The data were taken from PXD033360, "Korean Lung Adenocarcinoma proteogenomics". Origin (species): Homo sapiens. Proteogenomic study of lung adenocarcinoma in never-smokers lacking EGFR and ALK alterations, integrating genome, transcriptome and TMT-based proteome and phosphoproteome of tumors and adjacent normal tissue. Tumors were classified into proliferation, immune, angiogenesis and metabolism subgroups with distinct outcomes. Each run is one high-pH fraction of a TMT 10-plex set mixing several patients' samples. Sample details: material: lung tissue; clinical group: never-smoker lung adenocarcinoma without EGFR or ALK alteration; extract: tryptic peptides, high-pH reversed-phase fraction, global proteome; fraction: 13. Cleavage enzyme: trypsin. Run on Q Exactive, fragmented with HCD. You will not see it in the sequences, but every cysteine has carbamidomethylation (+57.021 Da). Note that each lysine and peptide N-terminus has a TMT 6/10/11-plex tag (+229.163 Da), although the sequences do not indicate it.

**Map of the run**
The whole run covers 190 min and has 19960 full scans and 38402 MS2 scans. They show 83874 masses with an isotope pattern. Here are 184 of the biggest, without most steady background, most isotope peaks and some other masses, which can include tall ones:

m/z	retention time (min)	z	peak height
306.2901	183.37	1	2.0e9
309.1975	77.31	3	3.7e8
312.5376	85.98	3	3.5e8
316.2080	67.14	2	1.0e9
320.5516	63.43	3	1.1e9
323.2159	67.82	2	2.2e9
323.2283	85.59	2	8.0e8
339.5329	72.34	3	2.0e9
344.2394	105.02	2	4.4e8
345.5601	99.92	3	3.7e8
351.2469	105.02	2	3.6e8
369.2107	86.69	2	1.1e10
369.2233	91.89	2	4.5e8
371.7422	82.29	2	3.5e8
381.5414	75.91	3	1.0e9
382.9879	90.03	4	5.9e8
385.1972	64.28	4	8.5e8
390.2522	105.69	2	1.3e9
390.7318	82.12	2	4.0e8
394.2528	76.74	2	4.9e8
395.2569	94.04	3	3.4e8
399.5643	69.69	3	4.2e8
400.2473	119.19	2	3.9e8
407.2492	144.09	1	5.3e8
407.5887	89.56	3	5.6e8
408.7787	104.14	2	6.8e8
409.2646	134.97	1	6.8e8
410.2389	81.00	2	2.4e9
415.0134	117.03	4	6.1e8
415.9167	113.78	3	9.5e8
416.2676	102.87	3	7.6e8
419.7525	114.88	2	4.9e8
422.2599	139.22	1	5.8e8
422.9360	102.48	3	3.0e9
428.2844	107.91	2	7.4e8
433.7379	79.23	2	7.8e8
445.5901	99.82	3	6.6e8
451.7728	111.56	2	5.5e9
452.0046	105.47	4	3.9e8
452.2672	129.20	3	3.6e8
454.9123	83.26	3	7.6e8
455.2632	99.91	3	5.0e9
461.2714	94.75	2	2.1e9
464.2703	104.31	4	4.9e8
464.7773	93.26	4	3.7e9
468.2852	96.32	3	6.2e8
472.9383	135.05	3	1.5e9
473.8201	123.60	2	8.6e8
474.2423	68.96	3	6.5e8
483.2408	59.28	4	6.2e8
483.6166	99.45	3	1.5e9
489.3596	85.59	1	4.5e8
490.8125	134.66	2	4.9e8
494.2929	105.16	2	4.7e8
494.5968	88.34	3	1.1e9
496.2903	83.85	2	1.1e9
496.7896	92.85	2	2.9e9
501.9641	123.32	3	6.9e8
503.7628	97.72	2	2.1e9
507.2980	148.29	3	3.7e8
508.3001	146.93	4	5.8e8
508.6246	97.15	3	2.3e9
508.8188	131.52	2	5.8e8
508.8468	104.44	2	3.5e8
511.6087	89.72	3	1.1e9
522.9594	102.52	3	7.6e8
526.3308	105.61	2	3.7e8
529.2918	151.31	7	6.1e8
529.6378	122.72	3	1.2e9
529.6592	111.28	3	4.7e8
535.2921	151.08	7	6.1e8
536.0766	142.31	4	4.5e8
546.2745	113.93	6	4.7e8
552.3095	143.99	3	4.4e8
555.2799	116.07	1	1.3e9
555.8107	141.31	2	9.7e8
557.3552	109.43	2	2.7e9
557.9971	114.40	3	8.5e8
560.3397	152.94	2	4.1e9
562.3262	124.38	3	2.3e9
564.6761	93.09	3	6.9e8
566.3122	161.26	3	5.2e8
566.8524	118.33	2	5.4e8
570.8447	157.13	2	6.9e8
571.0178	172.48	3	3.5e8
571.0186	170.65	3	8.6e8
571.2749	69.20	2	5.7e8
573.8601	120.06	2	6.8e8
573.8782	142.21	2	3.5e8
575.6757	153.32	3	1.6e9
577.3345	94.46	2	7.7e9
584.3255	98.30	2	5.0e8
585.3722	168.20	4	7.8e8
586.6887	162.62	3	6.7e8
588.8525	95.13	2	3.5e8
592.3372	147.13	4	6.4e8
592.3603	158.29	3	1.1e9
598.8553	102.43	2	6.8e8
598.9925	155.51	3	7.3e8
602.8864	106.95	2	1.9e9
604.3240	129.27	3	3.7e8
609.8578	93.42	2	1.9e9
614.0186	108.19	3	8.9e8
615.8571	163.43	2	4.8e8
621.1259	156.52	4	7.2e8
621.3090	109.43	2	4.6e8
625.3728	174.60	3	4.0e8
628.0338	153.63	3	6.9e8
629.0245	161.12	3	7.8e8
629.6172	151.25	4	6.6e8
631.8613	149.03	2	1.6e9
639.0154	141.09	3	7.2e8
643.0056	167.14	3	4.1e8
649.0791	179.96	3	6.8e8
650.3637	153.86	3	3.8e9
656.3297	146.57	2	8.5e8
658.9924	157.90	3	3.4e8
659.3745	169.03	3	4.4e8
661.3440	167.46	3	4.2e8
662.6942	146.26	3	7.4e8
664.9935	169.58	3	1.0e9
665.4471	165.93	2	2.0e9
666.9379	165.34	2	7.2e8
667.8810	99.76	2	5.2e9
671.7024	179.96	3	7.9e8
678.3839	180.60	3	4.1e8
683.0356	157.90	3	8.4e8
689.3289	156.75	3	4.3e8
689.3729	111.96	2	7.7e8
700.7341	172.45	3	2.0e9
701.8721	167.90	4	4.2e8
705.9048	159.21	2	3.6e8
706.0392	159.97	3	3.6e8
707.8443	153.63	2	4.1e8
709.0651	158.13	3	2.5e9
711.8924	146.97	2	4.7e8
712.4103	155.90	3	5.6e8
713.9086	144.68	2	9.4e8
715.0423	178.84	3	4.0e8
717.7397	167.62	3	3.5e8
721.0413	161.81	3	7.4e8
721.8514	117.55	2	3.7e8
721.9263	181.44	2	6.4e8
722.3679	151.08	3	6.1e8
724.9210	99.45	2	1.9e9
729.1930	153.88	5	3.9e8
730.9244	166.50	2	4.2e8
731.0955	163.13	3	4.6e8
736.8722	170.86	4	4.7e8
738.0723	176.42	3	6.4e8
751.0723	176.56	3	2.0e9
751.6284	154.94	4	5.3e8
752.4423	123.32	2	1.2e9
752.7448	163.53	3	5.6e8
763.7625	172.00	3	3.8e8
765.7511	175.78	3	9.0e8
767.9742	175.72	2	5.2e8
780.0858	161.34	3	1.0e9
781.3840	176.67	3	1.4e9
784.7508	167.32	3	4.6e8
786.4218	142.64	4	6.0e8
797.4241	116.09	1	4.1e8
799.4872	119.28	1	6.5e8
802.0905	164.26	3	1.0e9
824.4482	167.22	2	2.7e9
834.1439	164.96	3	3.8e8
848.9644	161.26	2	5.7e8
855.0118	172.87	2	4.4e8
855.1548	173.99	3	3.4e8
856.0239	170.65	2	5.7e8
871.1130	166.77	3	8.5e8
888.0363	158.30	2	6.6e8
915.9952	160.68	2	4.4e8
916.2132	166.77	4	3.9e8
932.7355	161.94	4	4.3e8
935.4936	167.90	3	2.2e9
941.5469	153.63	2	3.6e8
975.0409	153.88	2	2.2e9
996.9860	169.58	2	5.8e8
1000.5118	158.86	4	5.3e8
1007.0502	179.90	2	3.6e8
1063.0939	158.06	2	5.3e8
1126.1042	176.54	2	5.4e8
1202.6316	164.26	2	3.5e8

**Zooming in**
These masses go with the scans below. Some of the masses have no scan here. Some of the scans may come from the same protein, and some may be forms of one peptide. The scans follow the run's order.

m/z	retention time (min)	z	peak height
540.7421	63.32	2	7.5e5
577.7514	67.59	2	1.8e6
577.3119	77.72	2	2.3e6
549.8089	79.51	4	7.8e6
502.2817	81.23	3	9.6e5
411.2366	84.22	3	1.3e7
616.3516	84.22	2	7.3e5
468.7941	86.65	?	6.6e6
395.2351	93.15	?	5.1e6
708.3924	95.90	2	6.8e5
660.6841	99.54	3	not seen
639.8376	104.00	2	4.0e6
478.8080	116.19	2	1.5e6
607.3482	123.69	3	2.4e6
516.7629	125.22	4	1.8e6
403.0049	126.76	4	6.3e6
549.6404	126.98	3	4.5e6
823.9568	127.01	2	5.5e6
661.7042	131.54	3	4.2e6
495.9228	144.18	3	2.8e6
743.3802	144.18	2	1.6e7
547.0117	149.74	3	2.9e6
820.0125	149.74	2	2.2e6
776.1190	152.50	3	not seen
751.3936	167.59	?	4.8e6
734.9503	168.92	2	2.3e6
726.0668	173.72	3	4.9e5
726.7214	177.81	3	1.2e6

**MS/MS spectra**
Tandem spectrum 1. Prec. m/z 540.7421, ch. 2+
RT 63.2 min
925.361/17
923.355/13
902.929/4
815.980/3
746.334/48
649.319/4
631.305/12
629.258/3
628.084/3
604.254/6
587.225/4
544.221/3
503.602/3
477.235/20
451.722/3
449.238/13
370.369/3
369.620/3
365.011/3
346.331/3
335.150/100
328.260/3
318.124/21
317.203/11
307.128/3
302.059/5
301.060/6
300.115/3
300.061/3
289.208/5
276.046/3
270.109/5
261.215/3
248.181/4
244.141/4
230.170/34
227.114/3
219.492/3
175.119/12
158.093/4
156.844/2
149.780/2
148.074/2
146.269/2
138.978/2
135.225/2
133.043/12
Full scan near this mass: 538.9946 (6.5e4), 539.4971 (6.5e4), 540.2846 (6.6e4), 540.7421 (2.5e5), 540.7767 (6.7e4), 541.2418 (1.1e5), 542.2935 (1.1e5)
Marked peaks: 175.119 y1, 335.150 y2, 604.254 y5, 317.203 b1, 477.235 b2, 631.305 b4, 746.334 b5, 158.093 y1-NH3, 318.124 y2-NH3, 587.225 y5-NH3, 289.208 a1, 449.238 a2, 270.109 internal-PGD, 133.043 imm(C(cam)), 230.170 tag ion
Plausible peptides: {"SCPGDCR": 0.95}
Protein: Tenascin-X (TNXB, P22105)

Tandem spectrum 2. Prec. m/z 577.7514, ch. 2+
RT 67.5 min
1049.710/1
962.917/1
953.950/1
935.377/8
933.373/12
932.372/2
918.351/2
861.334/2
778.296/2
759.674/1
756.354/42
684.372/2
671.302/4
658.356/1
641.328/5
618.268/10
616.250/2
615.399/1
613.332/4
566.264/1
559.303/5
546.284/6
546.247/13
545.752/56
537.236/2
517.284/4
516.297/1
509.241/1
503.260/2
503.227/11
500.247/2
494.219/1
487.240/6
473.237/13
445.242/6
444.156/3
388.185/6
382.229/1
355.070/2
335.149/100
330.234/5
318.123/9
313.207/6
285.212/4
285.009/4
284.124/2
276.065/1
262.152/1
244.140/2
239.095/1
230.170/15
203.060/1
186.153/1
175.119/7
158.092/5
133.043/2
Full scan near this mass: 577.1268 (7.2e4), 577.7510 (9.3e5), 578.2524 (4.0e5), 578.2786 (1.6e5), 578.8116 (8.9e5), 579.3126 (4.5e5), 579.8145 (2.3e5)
Marked peaks: 175.119 y1, 335.149 y2, 618.268 y5, 778.296 y6, 537.236 b2, 158.092 y1-NH3, 318.123 y2-NH3, 473.237 b2-CH4SO, 641.328 b4-CH4SO, 756.354 b5-CH4SO, 509.241 a2, 545.752 precursor-CH4SO++, 284.124 internal-PAD, 444.156 internal-CPAD, 133.043 imm(C(cam)), 230.170 tag ion
Plausible peptides: {"M(ox)CPADCR": 0.95}
Protein: Tenascin-X (TNXB, P22105)

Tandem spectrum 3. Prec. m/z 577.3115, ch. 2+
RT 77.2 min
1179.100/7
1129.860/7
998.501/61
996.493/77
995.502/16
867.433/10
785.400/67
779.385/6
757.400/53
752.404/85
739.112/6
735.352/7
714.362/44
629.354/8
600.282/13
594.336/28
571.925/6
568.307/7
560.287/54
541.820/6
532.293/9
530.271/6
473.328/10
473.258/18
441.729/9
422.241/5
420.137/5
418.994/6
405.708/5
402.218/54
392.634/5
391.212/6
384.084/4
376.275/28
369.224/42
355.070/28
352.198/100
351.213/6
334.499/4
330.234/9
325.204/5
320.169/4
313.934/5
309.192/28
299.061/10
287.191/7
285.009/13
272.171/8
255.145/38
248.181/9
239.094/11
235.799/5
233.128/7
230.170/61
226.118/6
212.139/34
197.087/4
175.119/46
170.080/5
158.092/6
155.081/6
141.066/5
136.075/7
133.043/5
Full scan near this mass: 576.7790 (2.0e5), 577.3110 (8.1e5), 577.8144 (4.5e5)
Marked peaks: 175.119 y1, 272.171 y2, 369.224 y3, 594.336 y6, 752.404 y8, 867.433 y9, 287.191 b1, 402.218 b2, 473.258 b3, 560.287 b4, 714.362 b6, 785.400 b7, 158.092 y1-NH3, 255.145 y2-NH3, 351.213 y3-H2O, 352.198 y3-NH3, 532.293 a4, 757.400 a7, 568.307 precursor-H2O++, 155.081 internal-PG, 226.118 internal-PGA, 230.170 tag ion
Plausible peptides: {"GDASPGAPPR": 0.99}
Protein: Tenascin-X (TNXB, P22105)

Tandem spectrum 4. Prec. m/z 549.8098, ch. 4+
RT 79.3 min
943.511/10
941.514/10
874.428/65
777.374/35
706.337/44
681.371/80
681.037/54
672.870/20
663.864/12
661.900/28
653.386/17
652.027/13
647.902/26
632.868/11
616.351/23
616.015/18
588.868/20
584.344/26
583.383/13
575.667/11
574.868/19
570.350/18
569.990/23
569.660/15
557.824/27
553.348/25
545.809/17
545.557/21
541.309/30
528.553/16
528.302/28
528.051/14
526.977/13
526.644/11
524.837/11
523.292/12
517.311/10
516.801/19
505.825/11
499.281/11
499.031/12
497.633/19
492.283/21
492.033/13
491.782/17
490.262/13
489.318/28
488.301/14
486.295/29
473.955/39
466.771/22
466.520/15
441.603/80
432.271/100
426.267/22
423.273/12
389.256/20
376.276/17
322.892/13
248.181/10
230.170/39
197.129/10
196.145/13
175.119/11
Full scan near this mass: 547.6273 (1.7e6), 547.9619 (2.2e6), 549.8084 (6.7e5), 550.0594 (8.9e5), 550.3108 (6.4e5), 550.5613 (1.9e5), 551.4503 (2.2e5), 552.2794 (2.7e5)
Marked peaks: 490.262 y4, 706.337 y6, 777.374 y7, 874.428 y8, 661.900 b9++, 441.603 b9+++, 473.955 b10+++, 497.633 b11+++, 526.644 b12+++, 569.660 b13+++, 426.267 b2-NH3, 489.318 b5-NH3++, 524.837 b6-NH3++, 553.348 b7-NH3++, 588.868 b8-NH3++, 653.386 b9-NH3++, 545.557 precursor-NH3++++, 230.170 tag ion, 526.977 b12+++ M+1, 545.809 precursor-NH3++++ M+1, 569.990 b13+++ M+1
Plausible peptides: {"GRPPKAGAEPASEREVS": 0.90}
Protein: Isoform LMW of Kininogen-1 (KNG1, P01042-2) (or a close relative)

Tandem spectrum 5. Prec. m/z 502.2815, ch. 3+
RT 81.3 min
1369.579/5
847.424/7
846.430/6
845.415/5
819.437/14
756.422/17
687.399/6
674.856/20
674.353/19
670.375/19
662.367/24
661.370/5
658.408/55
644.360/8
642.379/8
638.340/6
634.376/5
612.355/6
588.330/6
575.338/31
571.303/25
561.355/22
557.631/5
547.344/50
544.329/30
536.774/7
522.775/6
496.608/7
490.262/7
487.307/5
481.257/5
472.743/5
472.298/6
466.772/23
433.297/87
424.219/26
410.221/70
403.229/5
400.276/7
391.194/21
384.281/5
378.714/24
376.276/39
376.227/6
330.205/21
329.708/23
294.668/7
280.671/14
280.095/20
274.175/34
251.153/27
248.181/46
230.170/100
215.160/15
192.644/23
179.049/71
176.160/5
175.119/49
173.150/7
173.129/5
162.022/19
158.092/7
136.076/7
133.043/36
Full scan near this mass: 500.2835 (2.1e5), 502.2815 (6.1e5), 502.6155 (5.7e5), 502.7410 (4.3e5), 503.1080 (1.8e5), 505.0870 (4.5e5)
Marked peaks: 376.276 y1, 433.297 y2, 561.355 y3, 658.408 y4, 329.708 y4++, 251.153 b2++, 588.330 b3, 294.668 b3++, 687.399 b4, 847.424 b5, 424.219 b5++, 472.743 b6++, 536.774 b7++, 544.329 y3-NH3, 571.303 b3-NH3, 670.375 b4-NH3, 819.437 a5, 496.608 precursor-NH3+++, 133.043 imm(C(cam)), 230.170 tag ion
Plausible peptides: {"RDSVCPQGK": 0.99}
Protein: Tumor necrosis factor receptor superfamily member 1A (TNFRSF1A, P19438)

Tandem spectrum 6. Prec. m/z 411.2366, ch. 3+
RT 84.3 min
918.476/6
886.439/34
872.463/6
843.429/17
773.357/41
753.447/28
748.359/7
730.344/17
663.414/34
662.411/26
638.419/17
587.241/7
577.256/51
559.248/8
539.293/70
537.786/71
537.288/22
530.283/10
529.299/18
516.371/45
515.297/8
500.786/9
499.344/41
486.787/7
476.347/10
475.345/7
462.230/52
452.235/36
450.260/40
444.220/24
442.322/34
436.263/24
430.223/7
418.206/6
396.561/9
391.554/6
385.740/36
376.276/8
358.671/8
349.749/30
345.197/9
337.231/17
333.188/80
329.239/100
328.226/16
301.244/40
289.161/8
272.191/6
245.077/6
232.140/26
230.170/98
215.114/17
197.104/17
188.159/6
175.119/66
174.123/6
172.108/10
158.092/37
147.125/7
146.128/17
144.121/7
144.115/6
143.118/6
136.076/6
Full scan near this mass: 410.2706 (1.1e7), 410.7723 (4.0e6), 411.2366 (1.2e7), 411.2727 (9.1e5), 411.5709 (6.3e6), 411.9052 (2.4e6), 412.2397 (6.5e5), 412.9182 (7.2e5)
Marked peaks: 175.119 y1, 232.140 y2, 333.188 y3, 462.230 y4, 577.256 y5, 452.235 y8++, 329.239 b1, 442.322 b2, 499.344 b3, 328.226 b4++, 385.740 b5++, 450.260 b6++, 500.786 b7++, 529.299 b8++, 158.092 y1-NH3, 215.114 y2-NH3, 444.220 y4-H2O, 559.248 y5-H2O, 358.671 y6-NH3++, 773.357 y7-NH3, 886.439 y8-NH3, 638.419 b4-NH3, 753.447 b5-NH3, 301.244 a1, 245.077 internal-DE, 230.170 tag ion
Plausible peptides: {"VLGRDETGR": 0.99}
Protein: Tenascin-X (TNXB, P22105)

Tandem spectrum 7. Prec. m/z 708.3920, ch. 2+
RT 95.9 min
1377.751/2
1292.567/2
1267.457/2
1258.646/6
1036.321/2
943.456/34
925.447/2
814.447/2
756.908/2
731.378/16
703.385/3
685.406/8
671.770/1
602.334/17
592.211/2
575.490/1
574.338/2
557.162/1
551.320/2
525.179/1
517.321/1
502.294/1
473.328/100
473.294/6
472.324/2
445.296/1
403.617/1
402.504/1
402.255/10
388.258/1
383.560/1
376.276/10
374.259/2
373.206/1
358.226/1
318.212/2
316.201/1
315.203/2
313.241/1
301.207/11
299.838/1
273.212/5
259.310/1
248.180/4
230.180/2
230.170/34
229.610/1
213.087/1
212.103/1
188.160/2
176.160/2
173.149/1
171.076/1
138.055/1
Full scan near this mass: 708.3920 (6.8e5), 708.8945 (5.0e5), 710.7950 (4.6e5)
Marked peaks: 376.276 y1, 473.328 y2, 685.406 y4, 814.447 y5, 301.207 b1, 402.255 b2, 473.294 b3, 602.334 b4, 731.378 b5, 943.456 b7, 925.447 b7-H2O, 273.212 a1, 374.259 a2, 445.296 a3, 574.338 a4, 703.385 a5, 213.087 internal-PD, 230.170 tag ion
Plausible peptides: {"ATAEEPDPK": 0.99}
Protein: Nucleosome assembly protein 1-like 4 (NAP1L4, Q99733)

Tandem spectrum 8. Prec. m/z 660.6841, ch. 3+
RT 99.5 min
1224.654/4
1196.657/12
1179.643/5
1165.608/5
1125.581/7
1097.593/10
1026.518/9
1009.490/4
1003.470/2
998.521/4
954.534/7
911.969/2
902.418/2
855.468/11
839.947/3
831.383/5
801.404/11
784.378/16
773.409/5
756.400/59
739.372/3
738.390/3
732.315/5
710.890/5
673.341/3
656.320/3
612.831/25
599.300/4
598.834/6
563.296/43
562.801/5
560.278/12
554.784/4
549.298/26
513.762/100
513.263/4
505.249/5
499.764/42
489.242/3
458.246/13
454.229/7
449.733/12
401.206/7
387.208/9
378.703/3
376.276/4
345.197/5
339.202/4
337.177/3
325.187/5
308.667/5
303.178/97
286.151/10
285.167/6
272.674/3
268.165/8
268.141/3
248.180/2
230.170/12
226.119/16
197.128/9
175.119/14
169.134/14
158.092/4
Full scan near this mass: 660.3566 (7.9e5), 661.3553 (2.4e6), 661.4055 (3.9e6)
Marked peaks: 175.119 y1, 303.178 y2, 489.242 y4, 560.278 y5, 756.400 y7, 378.703 y7++, 855.468 y8, 954.534 y9, 1179.643 y11, 345.197 b1, 308.667 b3++, 673.341 b4, 337.177 b4++, 801.404 b5, 401.206 b5++, 449.733 b6++, 1026.518 b7, 513.762 b7++, 1125.581 b8, 563.296 b8++, 1224.654 b9, 612.831 b9++, 710.890 b11++, 158.092 y1-NH3, 285.167 y2-H2O, 286.151 y2-NH3, 738.390 y7-H2O, 739.372 y7-NH3, 599.300 b3-NH3, 656.320 b4-NH3, 784.378 b5-NH3, 1009.490 b7-NH3, 505.249 b7-NH3++, 554.784 b8-NH3++, 773.409 b13-NH3++, 998.521 a7, 1097.593 a8, 1196.657 a9, 169.134 internal-VP-CO, 197.128 internal-VP, 226.119 internal-QP, 268.165 internal-PVA, 325.187 internal-PQV, 339.202 internal-PVAA, 454.229 internal-PVAAD, 230.170 tag ion
Plausible peptides: {"DRDGQPQVVPVAADQR": 0.99}
Protein: Tenascin-X (TNXB, P22105)

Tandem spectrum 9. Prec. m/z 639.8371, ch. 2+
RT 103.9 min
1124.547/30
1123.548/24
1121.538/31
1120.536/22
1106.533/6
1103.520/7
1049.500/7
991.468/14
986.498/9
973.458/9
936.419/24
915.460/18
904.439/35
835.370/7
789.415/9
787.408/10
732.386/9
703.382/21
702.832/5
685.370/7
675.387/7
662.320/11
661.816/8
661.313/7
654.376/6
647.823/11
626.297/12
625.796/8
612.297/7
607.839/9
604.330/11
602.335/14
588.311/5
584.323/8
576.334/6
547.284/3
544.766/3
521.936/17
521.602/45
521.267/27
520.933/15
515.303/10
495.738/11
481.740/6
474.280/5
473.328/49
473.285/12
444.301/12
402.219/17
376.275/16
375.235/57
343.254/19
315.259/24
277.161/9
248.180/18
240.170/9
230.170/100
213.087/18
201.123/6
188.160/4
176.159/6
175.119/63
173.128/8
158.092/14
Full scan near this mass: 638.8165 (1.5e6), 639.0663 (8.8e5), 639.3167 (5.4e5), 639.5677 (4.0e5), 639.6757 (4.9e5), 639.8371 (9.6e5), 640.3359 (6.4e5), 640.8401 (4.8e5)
Marked peaks: 175.119 y1, 375.235 y3, 547.284 y5, 835.370 y7, 936.419 y8, 343.254 b1, 444.301 b2, 604.330 b3, 732.386 b4, 789.415 b5, 904.439 b6, 991.468 b7, 158.092 y1-NH3, 973.458 b7-H2O, 315.259 a1, 576.334 a3, 230.170 tag ion
Plausible peptides: {"ITCQGDSLR": 0.99}
Protein: Immunoglobulin lambda variable 3-19 (IGLV3-19, P01714)

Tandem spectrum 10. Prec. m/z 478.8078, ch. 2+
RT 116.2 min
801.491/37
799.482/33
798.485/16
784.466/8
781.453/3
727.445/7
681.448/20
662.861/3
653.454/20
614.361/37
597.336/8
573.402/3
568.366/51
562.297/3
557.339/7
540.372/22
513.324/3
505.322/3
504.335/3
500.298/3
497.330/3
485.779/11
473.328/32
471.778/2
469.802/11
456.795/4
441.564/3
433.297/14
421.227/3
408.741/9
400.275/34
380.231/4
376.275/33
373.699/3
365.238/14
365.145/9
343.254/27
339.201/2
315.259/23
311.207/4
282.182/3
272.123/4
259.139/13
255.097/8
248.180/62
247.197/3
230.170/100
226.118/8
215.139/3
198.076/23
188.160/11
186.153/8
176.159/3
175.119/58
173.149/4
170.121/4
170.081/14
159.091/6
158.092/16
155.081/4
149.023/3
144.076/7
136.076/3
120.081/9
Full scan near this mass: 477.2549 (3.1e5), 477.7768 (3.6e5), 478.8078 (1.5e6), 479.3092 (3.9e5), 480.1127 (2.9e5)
Marked peaks: 175.119 y1, 557.339 y5, 614.361 y6, 343.254 b1, 400.275 b2, 497.330 b3, 568.366 b4, 681.448 b5, 158.092 y1-NH3, 259.139 y2-NH3, 597.336 y6-NH3, 315.259 a1, 540.372 a4, 653.454 a5, 469.802 precursor-H2O++, 226.118 internal-GPA, 282.182 internal-PAL, 339.201 internal-GPAL, 230.170 tag ion
Plausible peptides: {"LGPALTR": 0.85}
Protein: SAM and SH3 domain-containing protein 1 (SASH1, O94885)

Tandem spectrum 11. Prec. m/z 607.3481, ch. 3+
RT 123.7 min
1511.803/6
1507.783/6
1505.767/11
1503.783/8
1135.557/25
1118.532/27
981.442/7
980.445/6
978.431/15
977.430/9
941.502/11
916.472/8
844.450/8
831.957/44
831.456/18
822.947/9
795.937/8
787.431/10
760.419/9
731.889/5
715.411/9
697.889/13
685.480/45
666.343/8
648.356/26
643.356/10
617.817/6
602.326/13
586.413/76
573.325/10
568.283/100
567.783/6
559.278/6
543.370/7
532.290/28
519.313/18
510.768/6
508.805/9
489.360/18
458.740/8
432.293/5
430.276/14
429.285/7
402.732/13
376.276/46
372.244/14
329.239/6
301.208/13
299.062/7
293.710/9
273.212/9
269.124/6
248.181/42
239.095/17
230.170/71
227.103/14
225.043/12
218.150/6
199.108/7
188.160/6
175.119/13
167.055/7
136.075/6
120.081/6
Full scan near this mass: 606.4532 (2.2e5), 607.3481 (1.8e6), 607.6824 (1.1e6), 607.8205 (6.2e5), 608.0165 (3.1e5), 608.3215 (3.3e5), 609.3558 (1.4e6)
Marked peaks: 376.276 y1, 489.360 y2, 586.413 y3, 293.710 y3++, 685.480 y4, 760.419 y11++, 301.208 b1, 372.244 b2, 519.313 b3, 648.356 b4, 402.732 b5++, 510.768 b7++, 1135.557 b8, 568.283 b8++, 617.817 b9++, 666.343 b10++, 787.431 b5-NH3, 916.472 b6-NH3, 458.740 b6-NH3++, 1118.532 b8-NH3, 559.278 b8-H2O++, 273.212 a1, 120.081 imm(F), 230.170 tag ion
Plausible peptides: {"AAFERESDVPLK": 0.99}
Protein: Myeloid-derived growth factor (MYDGF, Q969H8)

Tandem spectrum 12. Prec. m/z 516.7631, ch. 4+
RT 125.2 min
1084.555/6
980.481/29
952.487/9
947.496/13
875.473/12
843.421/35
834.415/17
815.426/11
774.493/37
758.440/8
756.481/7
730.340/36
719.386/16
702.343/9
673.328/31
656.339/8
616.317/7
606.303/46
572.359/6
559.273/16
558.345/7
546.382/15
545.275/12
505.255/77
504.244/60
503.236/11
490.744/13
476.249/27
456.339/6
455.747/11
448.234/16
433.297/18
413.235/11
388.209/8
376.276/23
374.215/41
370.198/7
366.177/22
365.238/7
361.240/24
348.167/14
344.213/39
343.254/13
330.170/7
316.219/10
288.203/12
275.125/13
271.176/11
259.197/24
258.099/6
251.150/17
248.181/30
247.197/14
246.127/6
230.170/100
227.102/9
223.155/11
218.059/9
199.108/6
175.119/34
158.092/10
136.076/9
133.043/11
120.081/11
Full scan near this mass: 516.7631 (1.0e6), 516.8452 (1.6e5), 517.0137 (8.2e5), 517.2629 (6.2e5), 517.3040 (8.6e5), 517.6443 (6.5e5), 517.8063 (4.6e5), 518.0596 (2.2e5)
Marked peaks: 175.119 y1, 288.203 y2, 448.234 y3, 505.255 y4, 606.303 y5, 719.386 y6, 834.415 y7, 947.496 y8, 1084.555 y9, 344.213 b1, 504.244 b2, 730.340 b4, 843.421 b5, 980.481 b6, 490.744 b6++, 559.273 b7++, 673.328 b9++, 158.092 y1-NH3, 271.176 y2-NH3, 316.219 a1, 476.249 a2, 702.343 a4, 815.426 a5, 952.487 a6, 199.108 internal-PE-CO, 218.059 internal-GC, 223.155 internal-LH-CO, 227.102 internal-PE, 251.150 internal-LH, 275.125 internal-HH, 366.177 internal-HLD, 388.209 internal-LHH, 503.236 internal-HHLD, 133.043 imm(C(cam)), 230.170 tag ion
Plausible peptides: {"NCPELHHLDLTGCLR": 0.99}
Protein: F-box/LRR-repeat protein 15 (FBXL15, Q9H469)

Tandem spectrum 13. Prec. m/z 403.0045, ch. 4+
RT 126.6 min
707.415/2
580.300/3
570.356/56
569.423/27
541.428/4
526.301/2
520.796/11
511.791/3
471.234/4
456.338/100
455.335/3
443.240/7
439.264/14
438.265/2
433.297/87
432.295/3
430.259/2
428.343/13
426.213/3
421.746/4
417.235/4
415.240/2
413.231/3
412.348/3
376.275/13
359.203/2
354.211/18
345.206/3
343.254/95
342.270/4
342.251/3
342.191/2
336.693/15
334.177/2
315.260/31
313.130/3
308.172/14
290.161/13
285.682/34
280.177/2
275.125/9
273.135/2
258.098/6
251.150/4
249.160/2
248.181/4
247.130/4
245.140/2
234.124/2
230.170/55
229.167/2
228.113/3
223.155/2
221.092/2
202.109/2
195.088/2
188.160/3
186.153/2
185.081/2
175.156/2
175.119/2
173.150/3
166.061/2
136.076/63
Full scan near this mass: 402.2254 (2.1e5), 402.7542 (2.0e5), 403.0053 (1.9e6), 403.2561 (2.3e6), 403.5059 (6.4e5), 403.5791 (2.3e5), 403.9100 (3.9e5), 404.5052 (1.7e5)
Marked peaks: 376.275 y1, 433.297 y2, 570.356 y3, 285.682 y3++, 707.415 y4, 354.211 y4++, 439.264 y6++, 520.796 y7++, 343.254 b1, 456.338 b2, 569.423 b3, 315.260 a1, 428.343 a2, 541.428 a3, 195.088 internal-HG, 221.092 internal-YG, 223.155 internal-LH-CO, 247.130 internal-HH-CO, 251.150 internal-LH, 275.125 internal-HH, 308.172 internal-GLH, 334.177 internal-LYG, 471.234 internal-YGLH, 136.076 imm(Y), 230.170 tag ion
Plausible peptides: {"LLLYGLHHGK": 0.99}
Protein: Tenascin-X (TNXB, P22105)

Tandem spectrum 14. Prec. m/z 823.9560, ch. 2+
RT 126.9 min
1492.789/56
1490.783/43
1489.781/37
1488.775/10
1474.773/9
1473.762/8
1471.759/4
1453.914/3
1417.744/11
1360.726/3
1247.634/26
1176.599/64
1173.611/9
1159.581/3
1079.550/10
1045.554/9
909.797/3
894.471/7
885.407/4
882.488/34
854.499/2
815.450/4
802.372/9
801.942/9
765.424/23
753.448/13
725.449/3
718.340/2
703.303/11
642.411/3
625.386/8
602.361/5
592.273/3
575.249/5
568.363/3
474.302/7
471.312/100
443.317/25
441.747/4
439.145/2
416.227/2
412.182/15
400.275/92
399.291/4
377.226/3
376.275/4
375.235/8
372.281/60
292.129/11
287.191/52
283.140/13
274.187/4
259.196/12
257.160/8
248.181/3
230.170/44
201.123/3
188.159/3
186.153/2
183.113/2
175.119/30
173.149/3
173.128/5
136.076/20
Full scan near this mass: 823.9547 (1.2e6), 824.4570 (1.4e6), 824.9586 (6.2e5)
Marked peaks: 175.119 y1, 274.187 y2, 375.235 y3, 474.302 y4, 602.361 y5, 765.424 y6, 894.471 y7, 1079.550 y9, 1176.599 y10, 1247.634 y11, 1360.726 y12, 287.191 b1, 400.275 b2, 471.312 b3, 568.363 b4, 625.386 b5, 753.448 b6, 882.488 b7, 1045.554 b8, 1173.611 b9, 257.160 y2-NH3, 1159.581 y10-NH3, 259.196 a1, 372.281 a2, 443.317 a3, 725.449 a6, 815.450 precursor-NH3++, 173.128 internal-VT-CO, 183.113 internal-VT-H2O, 201.123 internal-VT, 283.140 internal-PGQ, 292.129 internal-YQ, 412.182 internal-PGQE, 575.249 internal-PGQEY, 703.303 internal-PGQEYQ, 136.076 imm(Y), 230.170 tag ion
Plausible peptides: {"GLAPGQEYQVTVR": 0.99}
Protein: Tenascin-X (TNXB, P22105)

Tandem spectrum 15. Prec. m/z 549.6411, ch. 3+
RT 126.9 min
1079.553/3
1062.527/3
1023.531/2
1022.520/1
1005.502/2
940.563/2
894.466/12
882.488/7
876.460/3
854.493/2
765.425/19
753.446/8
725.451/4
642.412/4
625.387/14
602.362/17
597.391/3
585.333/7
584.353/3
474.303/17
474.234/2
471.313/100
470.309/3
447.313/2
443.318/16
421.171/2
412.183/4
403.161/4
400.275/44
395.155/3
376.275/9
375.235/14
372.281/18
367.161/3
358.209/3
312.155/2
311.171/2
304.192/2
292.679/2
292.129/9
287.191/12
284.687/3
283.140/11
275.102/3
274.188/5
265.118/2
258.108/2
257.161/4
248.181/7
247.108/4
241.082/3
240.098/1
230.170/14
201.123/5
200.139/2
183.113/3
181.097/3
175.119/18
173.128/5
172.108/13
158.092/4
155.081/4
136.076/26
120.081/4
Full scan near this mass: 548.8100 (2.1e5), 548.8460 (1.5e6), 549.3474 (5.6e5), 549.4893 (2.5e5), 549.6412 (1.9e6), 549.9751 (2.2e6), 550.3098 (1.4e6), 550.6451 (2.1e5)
Same neutral mass as scan 14, in a different charge state and at about the same time. Shared peaks include that scan's y1, y2, y3, y4, y5, y6, y7 and y9.
Marked peaks: 175.119 y1, 274.188 y2, 375.235 y3, 474.303 y4, 602.362 y5, 765.425 y6, 894.466 y7, 1022.520 y8, 1079.553 y9, 287.191 b1, 400.275 b2, 471.313 b3, 625.387 b5, 753.446 b6, 882.488 b7, 158.092 y1-NH3, 257.161 y2-NH3, 358.209 y3-NH3, 584.353 y5-H2O, 585.333 y5-NH3, 292.679 y5-H2O++, 876.460 y7-H2O, 1005.502 y8-NH3, 1062.527 y9-NH3, 372.281 a2, 443.318 a3, 597.391 a5, 725.451 a6, 854.493 a7, 155.081 internal-PG, 173.128 internal-VT-CO, 183.113 internal-VT-H2O, 201.123 internal-VT, 240.098 internal-QE-H2O, 258.108 internal-QE, 283.140 internal-PGQ, 292.129 internal-YQ, 403.161 internal-QEY-H2O, 412.183 internal-PGQE, 421.171 internal-QEY, 136.076 imm(Y), 230.170 tag ion, 1023.531 y8 M+1
Plausible peptides: {"GLAPGQEYQVTVR": 0.99}
Protein: Tenascin-X (TNXB, P22105)

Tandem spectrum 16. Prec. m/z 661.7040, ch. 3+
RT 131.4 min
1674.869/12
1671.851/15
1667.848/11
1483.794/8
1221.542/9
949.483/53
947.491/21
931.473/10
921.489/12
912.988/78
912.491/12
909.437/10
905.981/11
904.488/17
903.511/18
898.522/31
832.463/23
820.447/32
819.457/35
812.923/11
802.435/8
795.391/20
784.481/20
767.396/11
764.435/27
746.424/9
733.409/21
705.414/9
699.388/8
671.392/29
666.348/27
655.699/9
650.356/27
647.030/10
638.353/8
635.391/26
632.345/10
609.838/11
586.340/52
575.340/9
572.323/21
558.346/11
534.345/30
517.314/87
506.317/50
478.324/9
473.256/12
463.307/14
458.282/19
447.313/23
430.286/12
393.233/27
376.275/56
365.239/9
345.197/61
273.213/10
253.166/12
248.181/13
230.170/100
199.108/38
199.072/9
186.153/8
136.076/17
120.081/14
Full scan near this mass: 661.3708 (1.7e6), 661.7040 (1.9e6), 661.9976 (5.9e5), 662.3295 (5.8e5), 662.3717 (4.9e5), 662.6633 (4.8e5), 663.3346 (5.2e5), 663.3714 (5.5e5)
Marked peaks: 376.275 y1, 447.313 y2, 534.345 y3, 635.391 y4, 764.435 y5, 517.314 y7++, 819.457 y12++, 345.197 b1, 458.282 b2, 586.340 b3, 733.409 b4, 820.447 b5, 949.483 b6, 609.838 b8++, 746.424 y5-H2O, 903.511 y6-NH3, 802.435 b5-H2O, 931.473 b6-H2O, 430.286 a2, 558.346 a3, 705.414 a4, 921.489 a6, 655.699 precursor-NH3+++, 120.081 imm(F), 230.170 tag ion
Plausible peptides: {"DLQFSEIRETSAK isolated at M+1": 0.99}
Protein: Tenascin-X (TNXB, P22105) (or a close relative)

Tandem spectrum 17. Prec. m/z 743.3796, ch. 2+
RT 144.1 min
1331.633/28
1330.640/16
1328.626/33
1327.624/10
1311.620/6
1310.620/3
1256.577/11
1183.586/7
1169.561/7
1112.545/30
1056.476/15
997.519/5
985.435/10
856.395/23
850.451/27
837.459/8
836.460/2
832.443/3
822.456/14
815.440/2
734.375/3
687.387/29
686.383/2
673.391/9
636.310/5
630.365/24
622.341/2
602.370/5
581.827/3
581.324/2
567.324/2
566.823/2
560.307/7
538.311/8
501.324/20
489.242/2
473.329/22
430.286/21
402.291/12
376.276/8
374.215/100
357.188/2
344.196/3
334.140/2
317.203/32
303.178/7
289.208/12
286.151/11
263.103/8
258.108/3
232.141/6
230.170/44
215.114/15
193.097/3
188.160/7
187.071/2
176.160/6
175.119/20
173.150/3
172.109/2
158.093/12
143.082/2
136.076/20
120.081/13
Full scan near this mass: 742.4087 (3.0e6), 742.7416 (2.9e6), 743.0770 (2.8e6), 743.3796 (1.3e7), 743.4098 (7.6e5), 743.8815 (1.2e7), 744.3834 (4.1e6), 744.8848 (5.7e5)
Marked peaks: 175.119 y1, 232.141 y2, 303.178 y3, 374.215 y4, 489.242 y5, 636.310 y6, 856.395 y8, 985.435 y9, 1056.476 y10, 1169.561 y11, 317.203 b1, 430.286 b2, 501.324 b3, 630.365 b4, 687.387 b5, 850.451 b6, 997.519 b7, 1112.545 b8, 1183.586 b9, 158.093 y1-NH3, 215.114 y2-NH3, 286.151 y3-NH3, 357.188 y4-NH3, 832.443 b6-H2O, 289.208 a1, 402.291 a2, 473.329 a3, 602.370 a4, 822.456 a6, 734.375 precursor-H2O++, 143.082 internal-AA, 187.071 internal-EG, 258.108 internal-AEG, 263.103 internal-FD, 334.140 internal-FDA, 120.081 imm(F), 136.076 imm(Y), 230.170 tag ion
Plausible peptides: {"SLAEGYFDAAGR": 0.99}
Protein: Glutathione S-transferase LANCL1 (LANCL1, O43813)

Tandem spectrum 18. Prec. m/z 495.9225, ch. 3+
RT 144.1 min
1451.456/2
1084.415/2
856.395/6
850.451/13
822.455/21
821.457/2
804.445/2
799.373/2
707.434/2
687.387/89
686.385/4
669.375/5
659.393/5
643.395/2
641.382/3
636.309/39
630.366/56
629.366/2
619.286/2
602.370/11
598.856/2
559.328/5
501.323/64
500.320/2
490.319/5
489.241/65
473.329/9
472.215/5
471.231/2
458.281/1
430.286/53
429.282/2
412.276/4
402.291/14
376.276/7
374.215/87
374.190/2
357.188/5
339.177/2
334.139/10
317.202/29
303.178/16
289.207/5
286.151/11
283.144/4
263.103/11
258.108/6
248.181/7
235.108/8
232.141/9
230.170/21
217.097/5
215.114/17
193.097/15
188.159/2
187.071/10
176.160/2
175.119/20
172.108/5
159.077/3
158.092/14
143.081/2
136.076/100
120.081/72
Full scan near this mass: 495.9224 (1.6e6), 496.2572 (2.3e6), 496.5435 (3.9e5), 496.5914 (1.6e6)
Same neutral mass as scan 17, at another charge and at about the same time. Shared peaks include that scan's b6, y1, y2, y3, y4, y5, y6 and y8.
Marked peaks: 175.119 y1, 232.141 y2, 303.178 y3, 374.215 y4, 489.241 y5, 636.309 y6, 799.373 y7, 856.395 y8, 317.202 b1, 430.286 b2, 501.323 b3, 630.366 b4, 687.387 b5, 850.451 b6, 158.092 y1-NH3, 215.114 y2-NH3, 286.151 y3-NH3, 357.188 y4-NH3, 471.231 y5-H2O, 472.215 y5-NH3, 619.286 y6-NH3, 412.276 b2-H2O, 669.375 b5-H2O, 289.207 a1, 402.291 a2, 473.329 a3, 602.370 a4, 659.393 a5, 822.455 a6, 143.081 internal-AA, 159.077 internal-EG-CO, 187.071 internal-EG, 235.108 internal-FD-CO, 258.108 internal-AEG, 263.103 internal-FD, 334.139 internal-FDA, 120.081 imm(F), 136.076 imm(Y), 230.170 tag ion
Plausible peptides: {"SLAEGYFDAAGR": 0.99}
Protein: Glutathione S-transferase LANCL1 (LANCL1, O43813)

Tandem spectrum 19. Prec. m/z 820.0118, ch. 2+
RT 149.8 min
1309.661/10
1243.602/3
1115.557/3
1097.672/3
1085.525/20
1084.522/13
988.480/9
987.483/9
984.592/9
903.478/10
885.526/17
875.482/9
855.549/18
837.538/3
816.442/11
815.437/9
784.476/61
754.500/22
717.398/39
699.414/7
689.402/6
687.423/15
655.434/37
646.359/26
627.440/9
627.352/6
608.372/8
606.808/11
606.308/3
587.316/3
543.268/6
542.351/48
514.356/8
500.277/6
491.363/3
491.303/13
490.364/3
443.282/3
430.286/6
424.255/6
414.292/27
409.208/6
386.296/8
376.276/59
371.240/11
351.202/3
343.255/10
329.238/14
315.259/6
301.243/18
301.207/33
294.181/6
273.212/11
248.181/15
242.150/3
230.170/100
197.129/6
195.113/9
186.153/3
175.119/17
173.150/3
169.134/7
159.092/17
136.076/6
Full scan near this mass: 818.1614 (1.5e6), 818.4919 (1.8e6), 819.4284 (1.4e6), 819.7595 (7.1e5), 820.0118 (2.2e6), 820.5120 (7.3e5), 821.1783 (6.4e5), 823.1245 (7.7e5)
Marked peaks: 376.276 y1, 491.303 y2, 687.423 y4, 784.476 y5, 885.526 y6, 984.592 y7, 1097.672 y8, 301.207 b1, 414.292 b2, 542.351 b3, 655.434 b4, 754.500 b5, 855.549 b6, 837.538 b6-H2O, 273.212 a1, 386.296 a2, 514.356 a3, 627.440 a4, 169.134 internal-PV-CO, 195.113 internal-PP, 197.129 internal-PV, 242.150 internal-IQ, 294.181 internal-PPV, 409.208 internal-PPVD, 230.170 tag ion
Plausible peptides: {"AIQIVTPPVDK": 0.99}
Protein: Caspase-10 (CASP10, Q92851)

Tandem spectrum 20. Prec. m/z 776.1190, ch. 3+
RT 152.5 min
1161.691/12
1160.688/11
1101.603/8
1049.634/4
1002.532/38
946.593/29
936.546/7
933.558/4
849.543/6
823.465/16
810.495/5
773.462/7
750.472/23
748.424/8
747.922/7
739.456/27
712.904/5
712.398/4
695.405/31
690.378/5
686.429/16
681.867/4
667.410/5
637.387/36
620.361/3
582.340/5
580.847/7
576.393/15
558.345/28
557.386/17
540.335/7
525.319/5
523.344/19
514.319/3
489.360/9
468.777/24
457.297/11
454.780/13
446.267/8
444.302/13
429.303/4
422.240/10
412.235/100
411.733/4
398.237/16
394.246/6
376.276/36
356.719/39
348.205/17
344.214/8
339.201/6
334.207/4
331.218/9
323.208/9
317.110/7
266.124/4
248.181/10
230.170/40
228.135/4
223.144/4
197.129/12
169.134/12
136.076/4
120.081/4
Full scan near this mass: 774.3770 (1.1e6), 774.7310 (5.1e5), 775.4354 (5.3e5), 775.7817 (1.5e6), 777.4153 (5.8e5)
Marked peaks: 376.276 y1, 523.344 y2, 637.387 y3, 750.472 y4, 849.543 y5, 946.593 y6, 344.214 b1, 457.297 b2, 558.345 b3, 695.405 b4, 348.205 b4++, 823.465 b5, 412.235 b5++, 936.546 b6, 468.777 b6++, 1049.634 b7, 525.319 b7++, 582.340 b8++, 690.378 b10++, 620.361 y3-NH3, 540.335 b3-H2O, 339.201 b4-H2O++, 681.867 b10-NH3++, 429.303 a2, 667.410 a4, 169.134 internal-PV-CO, 197.129 internal-PV, 228.135 internal-IN, 266.124 internal-HQ, 120.081 imm(F), 230.170 tag ion
Plausible peptides: {"NLTHQIINTDPVINFK isolated at M+1": 0.99}
Protein: Neurobeachin-like protein 1 (NBEAL1, Q6ZS30)

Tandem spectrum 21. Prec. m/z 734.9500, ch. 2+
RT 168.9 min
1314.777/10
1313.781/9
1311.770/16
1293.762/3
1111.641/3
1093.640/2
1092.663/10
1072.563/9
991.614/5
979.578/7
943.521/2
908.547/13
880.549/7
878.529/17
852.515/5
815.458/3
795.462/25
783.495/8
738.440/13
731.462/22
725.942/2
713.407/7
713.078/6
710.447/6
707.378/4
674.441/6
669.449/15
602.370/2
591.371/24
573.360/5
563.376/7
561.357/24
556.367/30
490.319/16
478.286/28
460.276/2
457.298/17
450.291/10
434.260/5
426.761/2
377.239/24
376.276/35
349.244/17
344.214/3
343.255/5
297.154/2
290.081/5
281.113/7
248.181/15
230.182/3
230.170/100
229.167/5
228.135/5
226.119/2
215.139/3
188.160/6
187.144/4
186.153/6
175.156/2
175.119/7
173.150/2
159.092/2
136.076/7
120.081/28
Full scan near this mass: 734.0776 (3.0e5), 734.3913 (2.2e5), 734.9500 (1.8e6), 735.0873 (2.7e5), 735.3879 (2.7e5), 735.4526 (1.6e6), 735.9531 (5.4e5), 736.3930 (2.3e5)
Marked peaks: 376.276 y1, 490.319 y2, 561.357 y3, 674.441 y4, 731.462 y5, 878.529 y6, 991.614 y7, 1092.663 y8, 377.239 b1, 478.286 b2, 591.371 b3, 738.440 b4, 795.462 b5, 908.547 b6, 979.578 b7, 460.276 b2-H2O, 573.360 b3-H2O, 349.244 a1, 450.291 a2, 563.376 a3, 710.447 a4, 880.549 a6, 725.942 precursor-H2O++, 187.144 internal-TL-CO, 215.139 internal-TL, 120.081 imm(F), 230.170 tag ion
Plausible peptides: {"FTLFGIANK": 0.99}
Protein: Tenascin-X (TNXB, P22105)

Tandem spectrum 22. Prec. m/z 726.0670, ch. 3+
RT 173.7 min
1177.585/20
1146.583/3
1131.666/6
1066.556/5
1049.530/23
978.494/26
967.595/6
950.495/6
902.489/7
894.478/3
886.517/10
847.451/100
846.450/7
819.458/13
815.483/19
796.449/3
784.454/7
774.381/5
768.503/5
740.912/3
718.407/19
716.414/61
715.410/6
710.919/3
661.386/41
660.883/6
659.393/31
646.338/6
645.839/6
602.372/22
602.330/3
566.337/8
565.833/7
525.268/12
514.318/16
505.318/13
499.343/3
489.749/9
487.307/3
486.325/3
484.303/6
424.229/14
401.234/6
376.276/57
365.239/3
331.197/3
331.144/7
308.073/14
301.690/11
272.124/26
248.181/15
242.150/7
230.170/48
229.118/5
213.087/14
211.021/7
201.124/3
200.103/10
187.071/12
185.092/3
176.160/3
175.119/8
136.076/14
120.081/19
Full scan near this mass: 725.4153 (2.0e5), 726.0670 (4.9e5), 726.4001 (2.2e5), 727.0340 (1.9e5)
Marked peaks: 376.276 y1, 505.318 y2, 602.372 y3, 301.690 y3++, 659.393 y4, 716.414 y5, 815.483 y6, 886.517 y7, 401.234 b2, 514.318 b3, 661.386 b4, 718.407 b5, 847.451 b6, 978.494 b7, 1049.530 b8, 1177.585 b9, 487.307 y2-H2O, 486.325 a3, 819.458 a6, 950.495 a7, 187.071 internal-GE, 200.103 internal-AQ, 242.150 internal-QL, 331.144 internal-MAQ, 120.081 imm(F), 230.170 tag ion
Plausible peptides: {"GNLFGEMAQLAVGGPEK": 0.99}
Protein: E3 ubiquitin-protein ligase MYCBP2 (MYCBP2, O75592)

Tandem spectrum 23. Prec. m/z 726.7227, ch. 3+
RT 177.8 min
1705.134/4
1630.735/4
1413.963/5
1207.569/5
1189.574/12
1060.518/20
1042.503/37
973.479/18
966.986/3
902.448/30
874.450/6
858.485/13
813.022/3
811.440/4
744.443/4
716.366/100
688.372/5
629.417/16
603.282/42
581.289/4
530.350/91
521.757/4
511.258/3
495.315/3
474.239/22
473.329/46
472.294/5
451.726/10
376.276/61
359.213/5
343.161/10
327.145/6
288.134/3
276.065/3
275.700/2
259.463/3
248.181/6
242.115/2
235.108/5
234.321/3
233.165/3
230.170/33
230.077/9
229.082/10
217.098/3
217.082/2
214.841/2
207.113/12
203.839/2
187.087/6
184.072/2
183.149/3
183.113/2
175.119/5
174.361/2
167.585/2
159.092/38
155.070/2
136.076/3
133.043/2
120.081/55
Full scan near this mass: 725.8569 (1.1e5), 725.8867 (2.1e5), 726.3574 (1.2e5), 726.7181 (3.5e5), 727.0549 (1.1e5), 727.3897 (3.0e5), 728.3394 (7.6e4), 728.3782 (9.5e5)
Marked peaks: 376.276 y1, 473.329 y2, 530.350 y3, 629.417 y4, 744.443 y5, 858.485 y6, 359.213 b1, 474.239 b2, 603.282 b3, 716.366 b4, 902.448 b5, 973.479 b6, 1060.518 b7, 1207.569 b8, 1042.503 b7-H2O, 1189.574 b8-H2O, 688.372 a4, 874.450 a5, 207.113 internal-SF-CO, 217.098 internal-SF-H2O, 230.077 internal-ND, 235.108 internal-SF, 343.161 internal-LND, 120.081 imm(F), 159.092 imm(W), 230.170 tag ion
Plausible peptides: {"EDELWASFLNDVGPK": 0.99}
Protein: Craniofacial development protein 1 (CFDP1, Q9UEE9)

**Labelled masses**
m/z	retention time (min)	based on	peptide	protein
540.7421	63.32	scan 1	SCPGDCR	TNXB
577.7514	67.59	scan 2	M(ox)CPADCR	TNXB
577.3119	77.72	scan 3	GDASPGAPPR	TNXB
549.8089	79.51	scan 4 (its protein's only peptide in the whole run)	GRPPKAGAEPASEREVS	KNG1 (or a close relative) (rests on one peptide)
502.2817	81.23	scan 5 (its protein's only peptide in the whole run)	RDSVCPQGK	TNFRSF1A (rests on one peptide)
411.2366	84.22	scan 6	VLGRDETGR	TNXB
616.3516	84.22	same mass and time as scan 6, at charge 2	VLGRDETGR	TNXB
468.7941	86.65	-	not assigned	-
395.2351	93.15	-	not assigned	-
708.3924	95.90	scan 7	ATAEEPDPK	NAP1L4
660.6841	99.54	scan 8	DRDGQPQVVPVAADQR	TNXB
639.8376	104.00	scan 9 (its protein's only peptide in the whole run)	ITCQGDSLR	IGLV3-19 (rests on one peptide)
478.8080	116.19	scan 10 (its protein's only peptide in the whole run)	LGPALTR	SASH1 (rests on one peptide)
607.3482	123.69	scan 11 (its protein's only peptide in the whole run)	AAFERESDVPLK	MYDGF (rests on one peptide)
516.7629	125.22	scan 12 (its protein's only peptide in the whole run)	NCPELHHLDLTGCLR	FBXL15 (rests on one peptide)
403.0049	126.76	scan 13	LLLYGLHHGK	TNXB
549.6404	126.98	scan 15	GLAPGQEYQVTVR	TNXB
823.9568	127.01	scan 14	GLAPGQEYQVTVR	TNXB
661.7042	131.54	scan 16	DLQFSEIRETSAK isolated at M+1	TNXB (or a close relative)
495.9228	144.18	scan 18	SLAEGYFDAAGR	LANCL1
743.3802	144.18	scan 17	SLAEGYFDAAGR	LANCL1
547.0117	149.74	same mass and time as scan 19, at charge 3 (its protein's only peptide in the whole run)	AIQIVTPPVDK	CASP10 (rests on one peptide)
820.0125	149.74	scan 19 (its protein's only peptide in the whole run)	AIQIVTPPVDK	CASP10 (rests on one peptide)
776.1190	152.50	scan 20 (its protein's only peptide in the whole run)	NLTHQIINTDPVINFK isolated at M+1	NBEAL1 (rests on one peptide)
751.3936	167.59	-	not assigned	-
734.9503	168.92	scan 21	FTLFGIANK	TNXB
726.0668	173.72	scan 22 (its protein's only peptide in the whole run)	GNLFGEMAQLAVGGPEK	MYCBP2 (rests on one peptide)
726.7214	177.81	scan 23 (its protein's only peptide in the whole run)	EDELWASFLNDVGPK	CFDP1 (rests on one peptide)

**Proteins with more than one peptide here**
- Scans 1, 2, 3, 6, 8, 13, 14, 15, 16 and 21: 9 peptides of Tenascin-X (TNXB, P22105). These scans cover residues 465-471, 651-657, 809-821, 968-976, 1225-1233, 1613-1628, 1667-1676, 1842-1851 and 3761-3773 of its 4244 residues. 1 of the peptides could also come from a close relative.